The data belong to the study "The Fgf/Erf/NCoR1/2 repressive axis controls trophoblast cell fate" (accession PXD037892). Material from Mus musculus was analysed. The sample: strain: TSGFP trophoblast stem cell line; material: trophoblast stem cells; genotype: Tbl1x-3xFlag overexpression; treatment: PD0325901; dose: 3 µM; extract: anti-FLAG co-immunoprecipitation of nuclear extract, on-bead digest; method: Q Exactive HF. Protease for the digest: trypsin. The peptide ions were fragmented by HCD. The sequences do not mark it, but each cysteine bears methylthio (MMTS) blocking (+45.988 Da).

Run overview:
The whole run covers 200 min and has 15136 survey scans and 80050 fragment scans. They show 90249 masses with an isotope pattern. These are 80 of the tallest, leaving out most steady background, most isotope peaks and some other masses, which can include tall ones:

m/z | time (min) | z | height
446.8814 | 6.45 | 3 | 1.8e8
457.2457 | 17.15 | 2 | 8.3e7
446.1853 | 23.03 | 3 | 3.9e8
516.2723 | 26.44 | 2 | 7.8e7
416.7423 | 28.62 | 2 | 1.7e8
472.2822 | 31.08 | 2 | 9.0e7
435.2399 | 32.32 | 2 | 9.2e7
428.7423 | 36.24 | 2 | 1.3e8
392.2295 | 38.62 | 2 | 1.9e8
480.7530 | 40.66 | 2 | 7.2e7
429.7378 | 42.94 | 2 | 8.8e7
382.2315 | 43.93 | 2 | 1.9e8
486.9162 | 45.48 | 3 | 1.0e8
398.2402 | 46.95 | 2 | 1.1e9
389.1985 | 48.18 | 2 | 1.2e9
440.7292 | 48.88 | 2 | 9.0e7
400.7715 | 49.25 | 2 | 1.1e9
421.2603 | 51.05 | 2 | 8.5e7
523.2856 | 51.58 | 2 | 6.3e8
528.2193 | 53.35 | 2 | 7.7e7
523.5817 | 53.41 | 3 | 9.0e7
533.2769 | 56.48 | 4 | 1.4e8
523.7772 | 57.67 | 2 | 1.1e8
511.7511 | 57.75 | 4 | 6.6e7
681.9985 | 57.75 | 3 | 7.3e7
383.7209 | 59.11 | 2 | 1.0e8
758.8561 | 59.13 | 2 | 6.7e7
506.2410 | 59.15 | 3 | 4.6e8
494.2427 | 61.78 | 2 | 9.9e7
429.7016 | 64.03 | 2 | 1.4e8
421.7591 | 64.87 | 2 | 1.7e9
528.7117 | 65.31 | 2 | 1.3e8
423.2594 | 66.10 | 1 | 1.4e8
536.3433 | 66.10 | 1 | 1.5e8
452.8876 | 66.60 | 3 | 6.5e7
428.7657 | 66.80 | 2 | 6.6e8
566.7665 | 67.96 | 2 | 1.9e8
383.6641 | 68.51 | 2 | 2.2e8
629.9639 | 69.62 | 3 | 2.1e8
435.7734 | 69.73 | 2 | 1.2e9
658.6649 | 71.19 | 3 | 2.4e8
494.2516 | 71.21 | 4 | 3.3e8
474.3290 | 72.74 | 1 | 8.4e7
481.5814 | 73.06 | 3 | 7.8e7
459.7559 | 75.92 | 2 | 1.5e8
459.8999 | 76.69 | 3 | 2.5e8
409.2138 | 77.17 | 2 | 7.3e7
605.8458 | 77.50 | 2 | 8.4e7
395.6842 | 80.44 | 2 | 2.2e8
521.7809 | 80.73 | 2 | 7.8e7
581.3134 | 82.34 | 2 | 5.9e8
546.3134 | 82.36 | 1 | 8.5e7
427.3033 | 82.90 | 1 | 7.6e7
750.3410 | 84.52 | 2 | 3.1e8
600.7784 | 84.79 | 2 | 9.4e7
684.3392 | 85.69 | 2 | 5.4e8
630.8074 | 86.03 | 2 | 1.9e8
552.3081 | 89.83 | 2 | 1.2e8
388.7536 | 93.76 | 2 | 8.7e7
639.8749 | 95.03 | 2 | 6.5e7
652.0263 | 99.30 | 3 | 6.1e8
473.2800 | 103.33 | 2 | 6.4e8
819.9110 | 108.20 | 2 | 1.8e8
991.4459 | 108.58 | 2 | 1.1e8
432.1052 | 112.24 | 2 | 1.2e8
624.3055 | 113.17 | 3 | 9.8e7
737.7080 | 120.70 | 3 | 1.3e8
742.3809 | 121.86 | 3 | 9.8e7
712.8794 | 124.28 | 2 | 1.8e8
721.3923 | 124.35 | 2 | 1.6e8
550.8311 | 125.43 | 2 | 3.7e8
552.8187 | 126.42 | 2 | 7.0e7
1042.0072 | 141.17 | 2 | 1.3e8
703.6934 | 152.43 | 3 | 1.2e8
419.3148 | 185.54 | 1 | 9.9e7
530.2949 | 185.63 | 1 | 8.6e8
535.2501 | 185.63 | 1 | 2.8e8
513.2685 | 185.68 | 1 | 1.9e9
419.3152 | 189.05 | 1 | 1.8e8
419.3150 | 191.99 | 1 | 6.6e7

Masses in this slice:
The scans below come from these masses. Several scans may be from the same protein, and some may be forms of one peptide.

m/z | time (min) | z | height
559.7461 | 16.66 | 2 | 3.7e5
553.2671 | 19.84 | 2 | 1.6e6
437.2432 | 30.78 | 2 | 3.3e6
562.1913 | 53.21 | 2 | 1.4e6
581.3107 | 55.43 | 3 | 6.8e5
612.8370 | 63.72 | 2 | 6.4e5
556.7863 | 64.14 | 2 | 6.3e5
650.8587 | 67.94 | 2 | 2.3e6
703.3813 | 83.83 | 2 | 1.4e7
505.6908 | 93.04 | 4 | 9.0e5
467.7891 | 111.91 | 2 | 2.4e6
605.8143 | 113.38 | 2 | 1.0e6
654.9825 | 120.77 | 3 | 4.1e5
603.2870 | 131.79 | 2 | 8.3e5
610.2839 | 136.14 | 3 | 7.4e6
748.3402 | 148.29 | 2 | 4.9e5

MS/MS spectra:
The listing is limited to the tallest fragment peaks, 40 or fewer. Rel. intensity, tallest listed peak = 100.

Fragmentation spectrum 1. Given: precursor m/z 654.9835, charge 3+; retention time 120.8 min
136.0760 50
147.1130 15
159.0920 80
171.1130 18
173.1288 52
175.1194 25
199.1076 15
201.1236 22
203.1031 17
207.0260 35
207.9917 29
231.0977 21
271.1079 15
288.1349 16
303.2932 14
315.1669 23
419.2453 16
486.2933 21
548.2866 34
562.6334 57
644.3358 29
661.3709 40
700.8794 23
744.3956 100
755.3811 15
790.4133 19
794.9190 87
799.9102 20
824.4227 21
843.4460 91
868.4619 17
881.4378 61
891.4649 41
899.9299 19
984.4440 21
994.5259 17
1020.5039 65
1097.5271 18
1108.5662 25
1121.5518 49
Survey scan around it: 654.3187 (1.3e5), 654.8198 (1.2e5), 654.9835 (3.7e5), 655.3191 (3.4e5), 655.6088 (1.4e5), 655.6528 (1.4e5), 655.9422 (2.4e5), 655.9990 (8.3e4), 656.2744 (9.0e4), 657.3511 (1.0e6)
Peak annotations: 744.3956 y13++; 843.4460 y15++; 794.9190 y14++; 562.6334 y15+++; 207.0260 b2+; 644.3358 y11++; 175.1194 y1+; 700.8794 y12++
Ranked matches: {"CGAPTSLCQSISRPVPVR": "90%"}
Likely interfering peptide: RNENQLIIFADDTYPR (3+, m/z 655.67): 755.3811 b6+; 868.4619 b7+; 984.4440 y8+; 1097.5271 y9+

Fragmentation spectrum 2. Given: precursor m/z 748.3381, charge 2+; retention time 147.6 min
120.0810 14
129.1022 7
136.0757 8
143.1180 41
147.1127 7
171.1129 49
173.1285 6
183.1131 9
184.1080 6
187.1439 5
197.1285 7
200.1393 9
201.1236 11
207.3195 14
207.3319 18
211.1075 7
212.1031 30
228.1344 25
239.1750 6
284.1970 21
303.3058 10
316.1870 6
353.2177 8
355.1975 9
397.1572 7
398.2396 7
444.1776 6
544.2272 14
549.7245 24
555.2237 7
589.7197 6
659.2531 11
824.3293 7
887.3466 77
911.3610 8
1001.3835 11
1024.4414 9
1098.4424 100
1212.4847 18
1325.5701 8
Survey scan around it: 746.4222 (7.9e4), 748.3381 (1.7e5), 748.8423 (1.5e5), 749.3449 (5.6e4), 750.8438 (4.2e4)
Peak annotations: 1098.4424 y9+; 887.3466 y7+; 171.1129 b2+; 143.1180 a2+; 212.1031 internal NP; 228.1344 internal LN; 549.7245 y9++; 284.1970 b3+; 1212.4847 y10+; 544.2272 y4+; 120.0810 immonium F; 1001.3835 y8+; 659.2531 y5+; 200.1393 internal LN-CO; 1325.5701 y11+; 129.1022 y1-H2O+; 398.2396 b4+; 555.2237 internal PNPMD; 397.1572 y3+; 147.1127 y1+; 184.1080 internal NP-CO; 444.1776 y7++
Ranked matches: {"AVLNPNPMDFCTK": "99%"}

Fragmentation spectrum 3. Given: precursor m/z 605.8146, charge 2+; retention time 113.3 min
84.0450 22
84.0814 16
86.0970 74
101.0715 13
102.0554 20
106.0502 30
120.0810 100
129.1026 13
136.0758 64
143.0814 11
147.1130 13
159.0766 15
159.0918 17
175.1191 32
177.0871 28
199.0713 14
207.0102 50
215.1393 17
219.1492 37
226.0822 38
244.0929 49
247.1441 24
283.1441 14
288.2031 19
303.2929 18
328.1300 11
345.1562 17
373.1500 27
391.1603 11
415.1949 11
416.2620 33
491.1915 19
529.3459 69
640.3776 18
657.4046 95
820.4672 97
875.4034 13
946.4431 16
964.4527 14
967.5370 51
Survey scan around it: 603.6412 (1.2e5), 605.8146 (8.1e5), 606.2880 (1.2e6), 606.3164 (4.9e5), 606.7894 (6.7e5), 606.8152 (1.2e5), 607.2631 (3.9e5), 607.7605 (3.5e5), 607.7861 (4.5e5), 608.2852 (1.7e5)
Peak annotations: 120.0810 immonium F; 820.4672 y6+; 657.4046 y5+; 86.0970 immonium L/I; 529.3459 y4+; 136.0758 immonium Y; 967.5370 y7+; 244.0929 b2+; 226.0822 b2-H2O+; 416.2620 y3+; 175.1191 y1+; 373.1500 b3-H2O+; 84.0450 immonium E-H2O; 102.0554 a1+; 288.2031 y2+; 640.3776 y5-NH3+; 101.0715 immonium Q; 391.1603 b3+
Ranked matches: {"ENFYQLQLR": "99%"}

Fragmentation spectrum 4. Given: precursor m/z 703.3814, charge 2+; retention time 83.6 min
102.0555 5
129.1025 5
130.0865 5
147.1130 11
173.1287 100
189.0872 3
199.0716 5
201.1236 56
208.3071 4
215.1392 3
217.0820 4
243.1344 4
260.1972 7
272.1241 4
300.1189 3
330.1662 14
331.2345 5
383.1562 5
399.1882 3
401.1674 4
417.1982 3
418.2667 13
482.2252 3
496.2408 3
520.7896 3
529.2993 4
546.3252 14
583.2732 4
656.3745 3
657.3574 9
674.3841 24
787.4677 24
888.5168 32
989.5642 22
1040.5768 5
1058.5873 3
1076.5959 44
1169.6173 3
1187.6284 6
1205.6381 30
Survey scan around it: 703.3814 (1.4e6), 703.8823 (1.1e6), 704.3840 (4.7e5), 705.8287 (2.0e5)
Peak annotations: 173.1287 a2+; 201.1236 b2+; 1076.5959 y10+; 888.5168 y8+; 1205.6381 y11+; 674.3841 y6+; 787.4677 y7+; 989.5642 y9+; 330.1662 b3+; 546.3252 y5+; 418.2667 y4+; 147.1130 y1+; 657.3574 y6-NH3+; 260.1972 y2+; 1187.6284 y11-H2O+; 129.1025 y1-H2O+; 130.0865 y1-NH3+; 199.0716 internal ES-H2O; 331.2345 y3+; 102.0555 immonium E; 217.0820 internal ES; 529.2993 y5-NH3+; 243.1344 internal LE; 656.3745 y6-H2O+; 417.1982 b4+; 399.1882 b4-H2O+; 1058.5873 y10-H2O+; 215.1392 internal TL; 189.0872 internal ST
Ranked matches: {"SLESTTLQQSALK": "99%"}

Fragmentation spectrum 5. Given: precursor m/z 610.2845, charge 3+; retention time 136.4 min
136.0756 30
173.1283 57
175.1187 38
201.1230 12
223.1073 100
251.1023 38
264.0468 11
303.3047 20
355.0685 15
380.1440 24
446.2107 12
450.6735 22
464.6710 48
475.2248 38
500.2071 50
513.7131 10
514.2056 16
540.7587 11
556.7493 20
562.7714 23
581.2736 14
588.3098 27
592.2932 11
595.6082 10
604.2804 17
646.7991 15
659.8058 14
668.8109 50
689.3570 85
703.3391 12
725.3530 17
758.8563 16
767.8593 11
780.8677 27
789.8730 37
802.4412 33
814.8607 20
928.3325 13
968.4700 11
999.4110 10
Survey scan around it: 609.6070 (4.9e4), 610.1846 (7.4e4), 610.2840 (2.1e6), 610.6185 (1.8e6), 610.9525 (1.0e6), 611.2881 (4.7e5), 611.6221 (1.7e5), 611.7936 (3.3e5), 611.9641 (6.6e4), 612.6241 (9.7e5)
Peak annotations: 173.1283 a2+; 814.8607 y14++; 604.2804 prec-H2O+++; 581.2736 y15+++; 201.1230 b2+; 592.2932 y6+; 968.4700 y9+
Ranked matches: {"SLCNIFHFQTPSSSSK": "60%"}

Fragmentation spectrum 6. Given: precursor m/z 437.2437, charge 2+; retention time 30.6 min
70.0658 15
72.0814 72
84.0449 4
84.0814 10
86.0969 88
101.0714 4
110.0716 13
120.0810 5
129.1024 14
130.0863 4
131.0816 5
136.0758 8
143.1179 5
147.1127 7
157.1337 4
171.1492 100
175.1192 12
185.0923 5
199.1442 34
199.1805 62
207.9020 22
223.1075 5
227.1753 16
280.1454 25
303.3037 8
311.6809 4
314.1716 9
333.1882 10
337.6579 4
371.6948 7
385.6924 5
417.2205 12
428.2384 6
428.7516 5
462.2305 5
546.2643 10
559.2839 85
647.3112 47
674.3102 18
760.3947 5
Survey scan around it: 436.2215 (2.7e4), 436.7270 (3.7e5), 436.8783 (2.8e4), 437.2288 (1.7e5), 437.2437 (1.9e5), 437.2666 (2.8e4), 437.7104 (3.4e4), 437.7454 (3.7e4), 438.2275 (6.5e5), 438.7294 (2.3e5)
Peak annotations: 86.0969 immonium L/I; 199.1805 a2+; 647.3112 y5+; 227.1753 b2+; 417.2205 y3+; 175.1192 y1+; 546.2643 y4+; 371.6948 y6-H2O++; 428.2384 prec-H2O++; 760.3947 y6+; 84.0449 immonium E-H2O; 101.0714 immonium Q
Ranked matches: {"LLTENQR": "98%"}
Likely interfering peptide: VVDPETGR (2+, m/z 436.73): 199.1442 b2+; 314.1716 b3+; 333.1882 y3+; 462.2305 y4+; 559.2839 y5+; 674.3102 y6+

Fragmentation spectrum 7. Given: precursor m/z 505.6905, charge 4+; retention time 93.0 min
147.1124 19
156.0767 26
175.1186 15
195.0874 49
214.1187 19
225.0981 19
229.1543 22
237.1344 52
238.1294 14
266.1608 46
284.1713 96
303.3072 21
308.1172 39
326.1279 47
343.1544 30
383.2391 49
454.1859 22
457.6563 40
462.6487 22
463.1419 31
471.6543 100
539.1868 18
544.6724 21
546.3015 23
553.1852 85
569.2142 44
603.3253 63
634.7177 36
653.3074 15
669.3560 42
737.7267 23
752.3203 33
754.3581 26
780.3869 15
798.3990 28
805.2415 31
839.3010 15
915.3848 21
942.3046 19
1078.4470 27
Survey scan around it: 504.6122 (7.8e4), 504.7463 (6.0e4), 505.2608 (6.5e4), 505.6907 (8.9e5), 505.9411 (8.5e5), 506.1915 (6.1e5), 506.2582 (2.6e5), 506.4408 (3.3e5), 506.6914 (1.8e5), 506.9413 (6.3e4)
Peak annotations: 471.6543 b8++; 284.1713 y2+; 553.1852 b9++; 603.3253 y5+; 237.1344 internal VH; 383.2391 y3+; 195.0874 b2+; 326.1279 b3+; 266.1608 y2-H2O+; 569.2142 b5+; 308.1172 b3-H2O+; 634.7177 b10++; 752.3203 y6+; 805.2415 b7+; 463.1419 b8-NH3++; 1078.4470 y8+; 546.3015 y4+; 737.7267 b12++; 454.1859 b4+; 462.6487 b8-H2O++; 544.6724 b9-NH3++; 915.3848 y7+; 147.1124 y1+; 225.0981 internal SH; 942.3046 b8+; 839.3010 y13-NH3++
Ranked matches: {"HGMQDCSHYYCGYVHK": "99%"}

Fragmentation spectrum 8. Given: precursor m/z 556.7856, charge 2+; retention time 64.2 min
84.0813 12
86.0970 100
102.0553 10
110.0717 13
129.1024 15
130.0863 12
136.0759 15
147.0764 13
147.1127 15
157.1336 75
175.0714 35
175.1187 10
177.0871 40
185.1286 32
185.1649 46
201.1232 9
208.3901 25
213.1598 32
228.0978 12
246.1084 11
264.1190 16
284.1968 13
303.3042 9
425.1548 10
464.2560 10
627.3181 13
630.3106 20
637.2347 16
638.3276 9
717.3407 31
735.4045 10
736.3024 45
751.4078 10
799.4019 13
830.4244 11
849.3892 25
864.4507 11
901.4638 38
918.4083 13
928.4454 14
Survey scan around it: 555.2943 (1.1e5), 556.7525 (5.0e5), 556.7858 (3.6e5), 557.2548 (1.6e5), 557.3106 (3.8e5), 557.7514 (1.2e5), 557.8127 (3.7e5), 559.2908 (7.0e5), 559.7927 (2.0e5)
Peak annotations: 86.0970 immonium L/I; 157.1336 a2+; 185.1286 b2+; 849.3892 b8-H2O+; 136.0759 immonium Y; 129.1024 y1-H2O+; 147.1127 y1+; 928.4454 y8+; 627.3181 y5+; 799.4019 y7+; 84.0813 immonium K-NH3; 130.0863 y1-NH3+; 864.4507 y8-CH4SO+; 102.0553 immonium E; 735.4045 y7-CH4SO+; 464.2560 y4+
Ranked matches: {"AIETAYAM[Oxidation]VK": "99%"}

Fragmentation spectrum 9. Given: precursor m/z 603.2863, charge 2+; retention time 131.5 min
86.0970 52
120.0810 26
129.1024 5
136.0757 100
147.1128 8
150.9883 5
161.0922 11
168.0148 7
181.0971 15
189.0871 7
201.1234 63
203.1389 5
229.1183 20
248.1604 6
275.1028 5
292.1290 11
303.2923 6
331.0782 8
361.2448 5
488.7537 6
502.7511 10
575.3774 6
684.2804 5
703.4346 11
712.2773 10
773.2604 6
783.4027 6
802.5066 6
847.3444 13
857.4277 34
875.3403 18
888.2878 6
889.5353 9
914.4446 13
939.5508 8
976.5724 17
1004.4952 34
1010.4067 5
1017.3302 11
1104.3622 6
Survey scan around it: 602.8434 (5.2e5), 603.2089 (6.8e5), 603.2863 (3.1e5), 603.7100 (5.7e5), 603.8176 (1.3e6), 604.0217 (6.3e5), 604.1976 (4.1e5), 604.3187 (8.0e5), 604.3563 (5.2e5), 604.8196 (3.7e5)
Peak annotations: 136.0757 immonium Y; 86.0970 immonium L/I; 120.0810 immonium F; 914.4446 y7+; 292.1290 b2+; 147.1128 y1+; 783.4027 y6+; 129.1024 y1-H2O+; 275.1028 b2-NH3+
Ranked matches: {"YQMFLNFDK": "90%"}
Likely interfering peptide: DLSSVQTLLTK (2+, m/z 602.84): 229.1183 b2+; 248.1604 y2+; 361.2448 y3+; 575.3774 y5+; 703.4346 y6+; 802.5066 y7+; 889.5353 y8+; 976.5724 y9+

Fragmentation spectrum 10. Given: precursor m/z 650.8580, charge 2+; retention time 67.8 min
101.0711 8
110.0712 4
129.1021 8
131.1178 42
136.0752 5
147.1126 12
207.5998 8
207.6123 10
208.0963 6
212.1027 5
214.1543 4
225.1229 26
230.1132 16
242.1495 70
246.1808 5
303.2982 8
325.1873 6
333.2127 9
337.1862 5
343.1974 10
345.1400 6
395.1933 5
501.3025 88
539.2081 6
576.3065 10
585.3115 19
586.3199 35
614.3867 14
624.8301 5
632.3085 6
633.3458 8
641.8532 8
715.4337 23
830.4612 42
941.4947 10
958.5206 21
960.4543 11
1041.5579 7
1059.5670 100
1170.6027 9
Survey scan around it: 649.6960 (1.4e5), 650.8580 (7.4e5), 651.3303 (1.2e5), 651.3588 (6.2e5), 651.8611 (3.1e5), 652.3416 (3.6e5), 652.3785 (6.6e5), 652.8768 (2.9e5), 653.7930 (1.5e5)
Peak annotations: 1059.5670 y10+; 501.3025 y5+; 242.1495 b2+; 830.4612 y8+; 225.1229 b2-NH3+; 715.4337 y7+; 958.5206 y9+; 585.3115 y11-H2O++; 230.1132 internal QT; 614.3867 y6+; 147.1126 y1+; 343.1974 b3+; 941.4947 y9-NH3+; 333.2127 y3+; 1170.6027 y11-NH3+; 101.0711 immonium Q; 129.1021 y1-H2O+; 641.8532 prec-H2O++; 1041.5579 y10-H2O+; 325.1873 b3-H2O+; 345.1400 internal TQD; 246.1808 y2+; 212.1027 internal QT-H2O; 214.1543 a2+
Ranked matches: {"IQTQDTLPASVK": "99%"}

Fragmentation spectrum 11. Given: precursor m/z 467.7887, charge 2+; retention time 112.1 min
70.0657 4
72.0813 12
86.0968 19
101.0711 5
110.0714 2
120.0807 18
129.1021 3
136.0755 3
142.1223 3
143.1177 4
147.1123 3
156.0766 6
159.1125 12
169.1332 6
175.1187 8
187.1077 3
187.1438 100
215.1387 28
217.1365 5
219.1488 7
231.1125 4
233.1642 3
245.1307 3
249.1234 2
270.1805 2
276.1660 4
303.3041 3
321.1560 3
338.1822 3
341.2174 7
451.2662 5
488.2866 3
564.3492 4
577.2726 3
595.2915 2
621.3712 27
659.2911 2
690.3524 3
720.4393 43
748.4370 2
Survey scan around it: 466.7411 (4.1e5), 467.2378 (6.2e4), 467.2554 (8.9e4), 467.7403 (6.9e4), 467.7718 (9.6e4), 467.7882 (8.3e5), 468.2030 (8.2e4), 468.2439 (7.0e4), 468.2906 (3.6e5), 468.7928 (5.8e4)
Peak annotations: 187.1438 a2+; 720.4393 y6+; 215.1387 b2+; 621.3712 y5+; 86.0968 immonium L/I; 72.0813 immonium V; 175.1187 y1+; 451.2662 y3+; 564.3492 y4+; 321.1560 y2-NH3+; 338.1822 y2+; 136.0755 immonium Y; 270.1805 internal IVG
Ranked matches: {"TIVGLLYR": "99%"}

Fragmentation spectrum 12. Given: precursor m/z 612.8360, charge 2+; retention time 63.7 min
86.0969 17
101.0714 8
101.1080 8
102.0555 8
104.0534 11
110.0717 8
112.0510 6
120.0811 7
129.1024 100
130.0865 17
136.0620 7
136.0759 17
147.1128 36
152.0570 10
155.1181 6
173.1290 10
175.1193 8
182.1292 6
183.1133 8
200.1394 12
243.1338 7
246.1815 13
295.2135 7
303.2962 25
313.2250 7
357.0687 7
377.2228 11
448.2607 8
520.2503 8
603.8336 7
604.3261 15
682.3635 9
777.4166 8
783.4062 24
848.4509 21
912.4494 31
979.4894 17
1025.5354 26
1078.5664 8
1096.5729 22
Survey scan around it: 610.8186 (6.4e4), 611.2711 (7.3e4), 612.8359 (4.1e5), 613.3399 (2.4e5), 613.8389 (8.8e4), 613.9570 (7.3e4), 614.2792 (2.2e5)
Peak annotations: 129.1024 y1-H2O+; 147.1128 y1+; 912.4494 y8+; 1025.5354 y9+; 783.4062 y7+; 1096.5729 y10+; 848.4509 b8+; 86.0969 immonium L/I; 130.0865 y1-NH3+; 979.4894 b9+; 136.0759 immonium Y; 604.3261 prec-NH3++; 246.1815 y2+; 200.1394 b2+; 104.0534 immonium M; 377.2228 y3+; 682.3635 y6+; 448.2607 y4+; 1078.5664 b10+; 102.0555 immonium E; 777.4166 b7+; 183.1133 b2-NH3+; 101.1080 a1+; 313.2250 b3+; 603.8336 prec-H2O++; 295.2135 b3-H2O+; 243.1338 internal IE; 182.1292 b2-H2O+
Ranked matches: {"KAIETAYAMVK": "99%"}

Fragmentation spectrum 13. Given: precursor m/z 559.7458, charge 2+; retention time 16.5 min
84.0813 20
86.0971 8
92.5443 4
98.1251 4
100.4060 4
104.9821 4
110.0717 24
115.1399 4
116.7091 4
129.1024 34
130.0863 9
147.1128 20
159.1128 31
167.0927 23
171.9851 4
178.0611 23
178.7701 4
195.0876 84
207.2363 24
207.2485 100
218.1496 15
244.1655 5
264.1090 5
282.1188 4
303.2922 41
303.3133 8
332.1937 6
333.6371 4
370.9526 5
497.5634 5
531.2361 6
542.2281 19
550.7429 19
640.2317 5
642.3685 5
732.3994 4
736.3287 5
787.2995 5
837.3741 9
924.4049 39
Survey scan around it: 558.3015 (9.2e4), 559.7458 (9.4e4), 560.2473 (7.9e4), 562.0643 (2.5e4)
Peak annotations: 195.0876 b2+; 924.4049 y8+; 129.1024 y1-H2O+; 110.0717 immonium H; 167.0927 a2+; 84.0813 immonium K-NH3; 147.1128 y1+; 550.7429 prec-H2O++; 218.1496 y2+; 130.0863 y1-NH3+; 837.3741 y7+; 332.1937 y3+; 531.2361 y9++; 264.1090 b3-H2O+; 640.2317 b6+; 787.2995 b7+; 282.1188 b3+
Ranked matches: {"GHSDENFNAK": "99%"}

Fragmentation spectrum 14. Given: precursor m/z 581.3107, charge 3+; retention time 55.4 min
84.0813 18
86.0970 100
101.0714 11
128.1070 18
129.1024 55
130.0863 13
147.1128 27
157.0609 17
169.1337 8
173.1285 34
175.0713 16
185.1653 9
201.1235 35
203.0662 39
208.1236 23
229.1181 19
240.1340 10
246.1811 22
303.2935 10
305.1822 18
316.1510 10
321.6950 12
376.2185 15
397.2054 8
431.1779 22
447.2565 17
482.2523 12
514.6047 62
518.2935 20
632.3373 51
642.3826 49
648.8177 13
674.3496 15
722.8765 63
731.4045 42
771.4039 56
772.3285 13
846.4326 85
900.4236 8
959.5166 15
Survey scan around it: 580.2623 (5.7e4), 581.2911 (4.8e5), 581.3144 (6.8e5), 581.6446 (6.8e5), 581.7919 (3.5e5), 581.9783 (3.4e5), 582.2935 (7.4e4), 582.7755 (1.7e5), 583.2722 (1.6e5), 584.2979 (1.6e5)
Peak annotations: 722.8765 y14++; 514.6047 y15+++; 771.4039 y15++; 129.1024 y1-H2O+; 642.3826 y6+; 201.1235 b2+; 173.1285 a2+; 147.1128 y1+; 246.1811 y2+; 84.0813 immonium K-NH3; 674.3496 y13++; 130.0863 y1-NH3+; 482.2523 y14+++; 321.6950 y6++; 101.0714 immonium Q; 397.2054 internal PVAE
Ranked matches: {"VTPPSSMGSQKPVAEVK": "90%"}
Likely interfering peptide: SDIDVNAAASAK (2+, m/z 581.29): 203.0662 b2+; 305.1822 y3+; 316.1510 b3+; 376.2185 y4+; 431.1779 b4+; 447.2565 y5+; 518.2935 y6+; 632.3373 y7+; 731.4045 y8+; 846.4326 y9+; 959.5166 y10+

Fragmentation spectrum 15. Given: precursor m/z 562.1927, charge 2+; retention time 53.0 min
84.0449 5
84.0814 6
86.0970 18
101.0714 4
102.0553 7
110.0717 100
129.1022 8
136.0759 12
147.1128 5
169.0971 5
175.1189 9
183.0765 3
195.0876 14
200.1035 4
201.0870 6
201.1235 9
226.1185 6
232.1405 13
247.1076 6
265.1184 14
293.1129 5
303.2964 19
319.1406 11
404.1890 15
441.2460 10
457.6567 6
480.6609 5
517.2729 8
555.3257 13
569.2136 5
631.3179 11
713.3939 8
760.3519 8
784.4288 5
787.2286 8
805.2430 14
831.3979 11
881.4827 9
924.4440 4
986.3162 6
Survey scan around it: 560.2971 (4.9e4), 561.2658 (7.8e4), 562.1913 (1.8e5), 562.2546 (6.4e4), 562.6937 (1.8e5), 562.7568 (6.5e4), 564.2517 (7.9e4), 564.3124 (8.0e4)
Against scan 7, the neutral mass is about 896.36 Da lighter. The peaks in common include scan 7's b2+, b5+ and b7+.
Peak annotations: 110.0717 immonium H; 195.0876 b2+; 805.2430 b7+; 136.0759 immonium Y; 319.1406 y2+; 787.2286 b7-H2O+; 986.3162 y8+; 569.2136 b5+; 84.0449 immonium Q-NH3; 101.0714 immonium Q
Ranked matches: {"HGMQDCSHY": "98%"}

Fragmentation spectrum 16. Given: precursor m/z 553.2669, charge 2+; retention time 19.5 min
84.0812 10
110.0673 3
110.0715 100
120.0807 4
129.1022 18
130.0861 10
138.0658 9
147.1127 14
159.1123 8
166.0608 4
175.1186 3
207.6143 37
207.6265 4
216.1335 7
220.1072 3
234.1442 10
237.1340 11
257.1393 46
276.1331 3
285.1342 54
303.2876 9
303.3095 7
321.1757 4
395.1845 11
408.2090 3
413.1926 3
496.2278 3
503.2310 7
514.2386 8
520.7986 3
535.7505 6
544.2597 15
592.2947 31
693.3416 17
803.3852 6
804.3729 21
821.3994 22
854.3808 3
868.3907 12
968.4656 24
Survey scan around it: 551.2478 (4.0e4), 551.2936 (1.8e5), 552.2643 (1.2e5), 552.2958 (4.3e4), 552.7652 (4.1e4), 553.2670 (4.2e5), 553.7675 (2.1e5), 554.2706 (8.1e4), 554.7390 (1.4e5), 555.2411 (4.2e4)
Peak annotations: 110.0715 immonium H; 285.1342 b2+; 257.1393 a2+; 592.2947 y6+; 968.4656 y9+; 821.3994 y8+; 804.3729 y8-NH3+; 129.1022 y1-H2O+; 693.3416 y7+; 544.2597 prec-H2O++; 147.1127 y1+; 395.1845 b3-H2O+; 234.1442 y2+; 84.0812 immonium K-NH3; 130.0861 y1-NH3+; 514.2386 b4+; 216.1335 y2-H2O+; 803.3852 y8-H2O+; 120.0807 immonium F; 321.1757 y3+; 276.1331 internal FQ; 496.2278 b4-H2O+; 408.2090 y4+; 854.3808 b8-H2O+; 413.1926 b3+
Ranked matches: {"HFQTPSSSSK": "99%"}

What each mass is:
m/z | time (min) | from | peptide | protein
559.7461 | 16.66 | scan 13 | GHSDENFNAK | Setx
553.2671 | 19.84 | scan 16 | HFQTPSSSSK | Setx
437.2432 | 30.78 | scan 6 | LLTENQR | Setx
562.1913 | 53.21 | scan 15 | HGMQDCSHY | Setx
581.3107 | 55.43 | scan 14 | VTPPSSMGSQKPVAEVK | Setx
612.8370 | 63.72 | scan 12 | KAIETAYAMVK | Setx
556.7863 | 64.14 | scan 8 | AIETAYAM[Oxidation]VK | Setx
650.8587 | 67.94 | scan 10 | IQTQDTLPASVK | Setx
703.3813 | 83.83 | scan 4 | SLESTTLQQSALK | Setx
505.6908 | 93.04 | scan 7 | HGMQDCSHYYCGYVHK | Setx
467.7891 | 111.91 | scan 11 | TIVGLLYR | Setx
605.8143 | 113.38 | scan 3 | ENFYQLQLR | Setx
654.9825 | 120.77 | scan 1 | CGAPTSLCQSISRPVPVR | Setx
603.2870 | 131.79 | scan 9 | YQMFLNFDK | Setx
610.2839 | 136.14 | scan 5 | SLCNIFHFQTPSSSSK (uncertain) | Setx, if the peptide is right
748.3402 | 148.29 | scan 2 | AVLNPNPMDFCTK | Setx

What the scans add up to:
- Scans 1, 2, 3, 4, 6, 7, 8, 9, 10, 11, 12, 13, 14, 15 and 16: 15 peptides of Probable helicase senataxin (Setx, A2AKX3). These scans cover residues 1594-1606, 1618-1634, 1641-1650, 1691-1717, 1751-1759, 1804-1819, 1837-1848, 1881-1893, 1916-1926, 1948-1962 and 1964-1973 of its 2646 residues. Scan 5 may belong here too.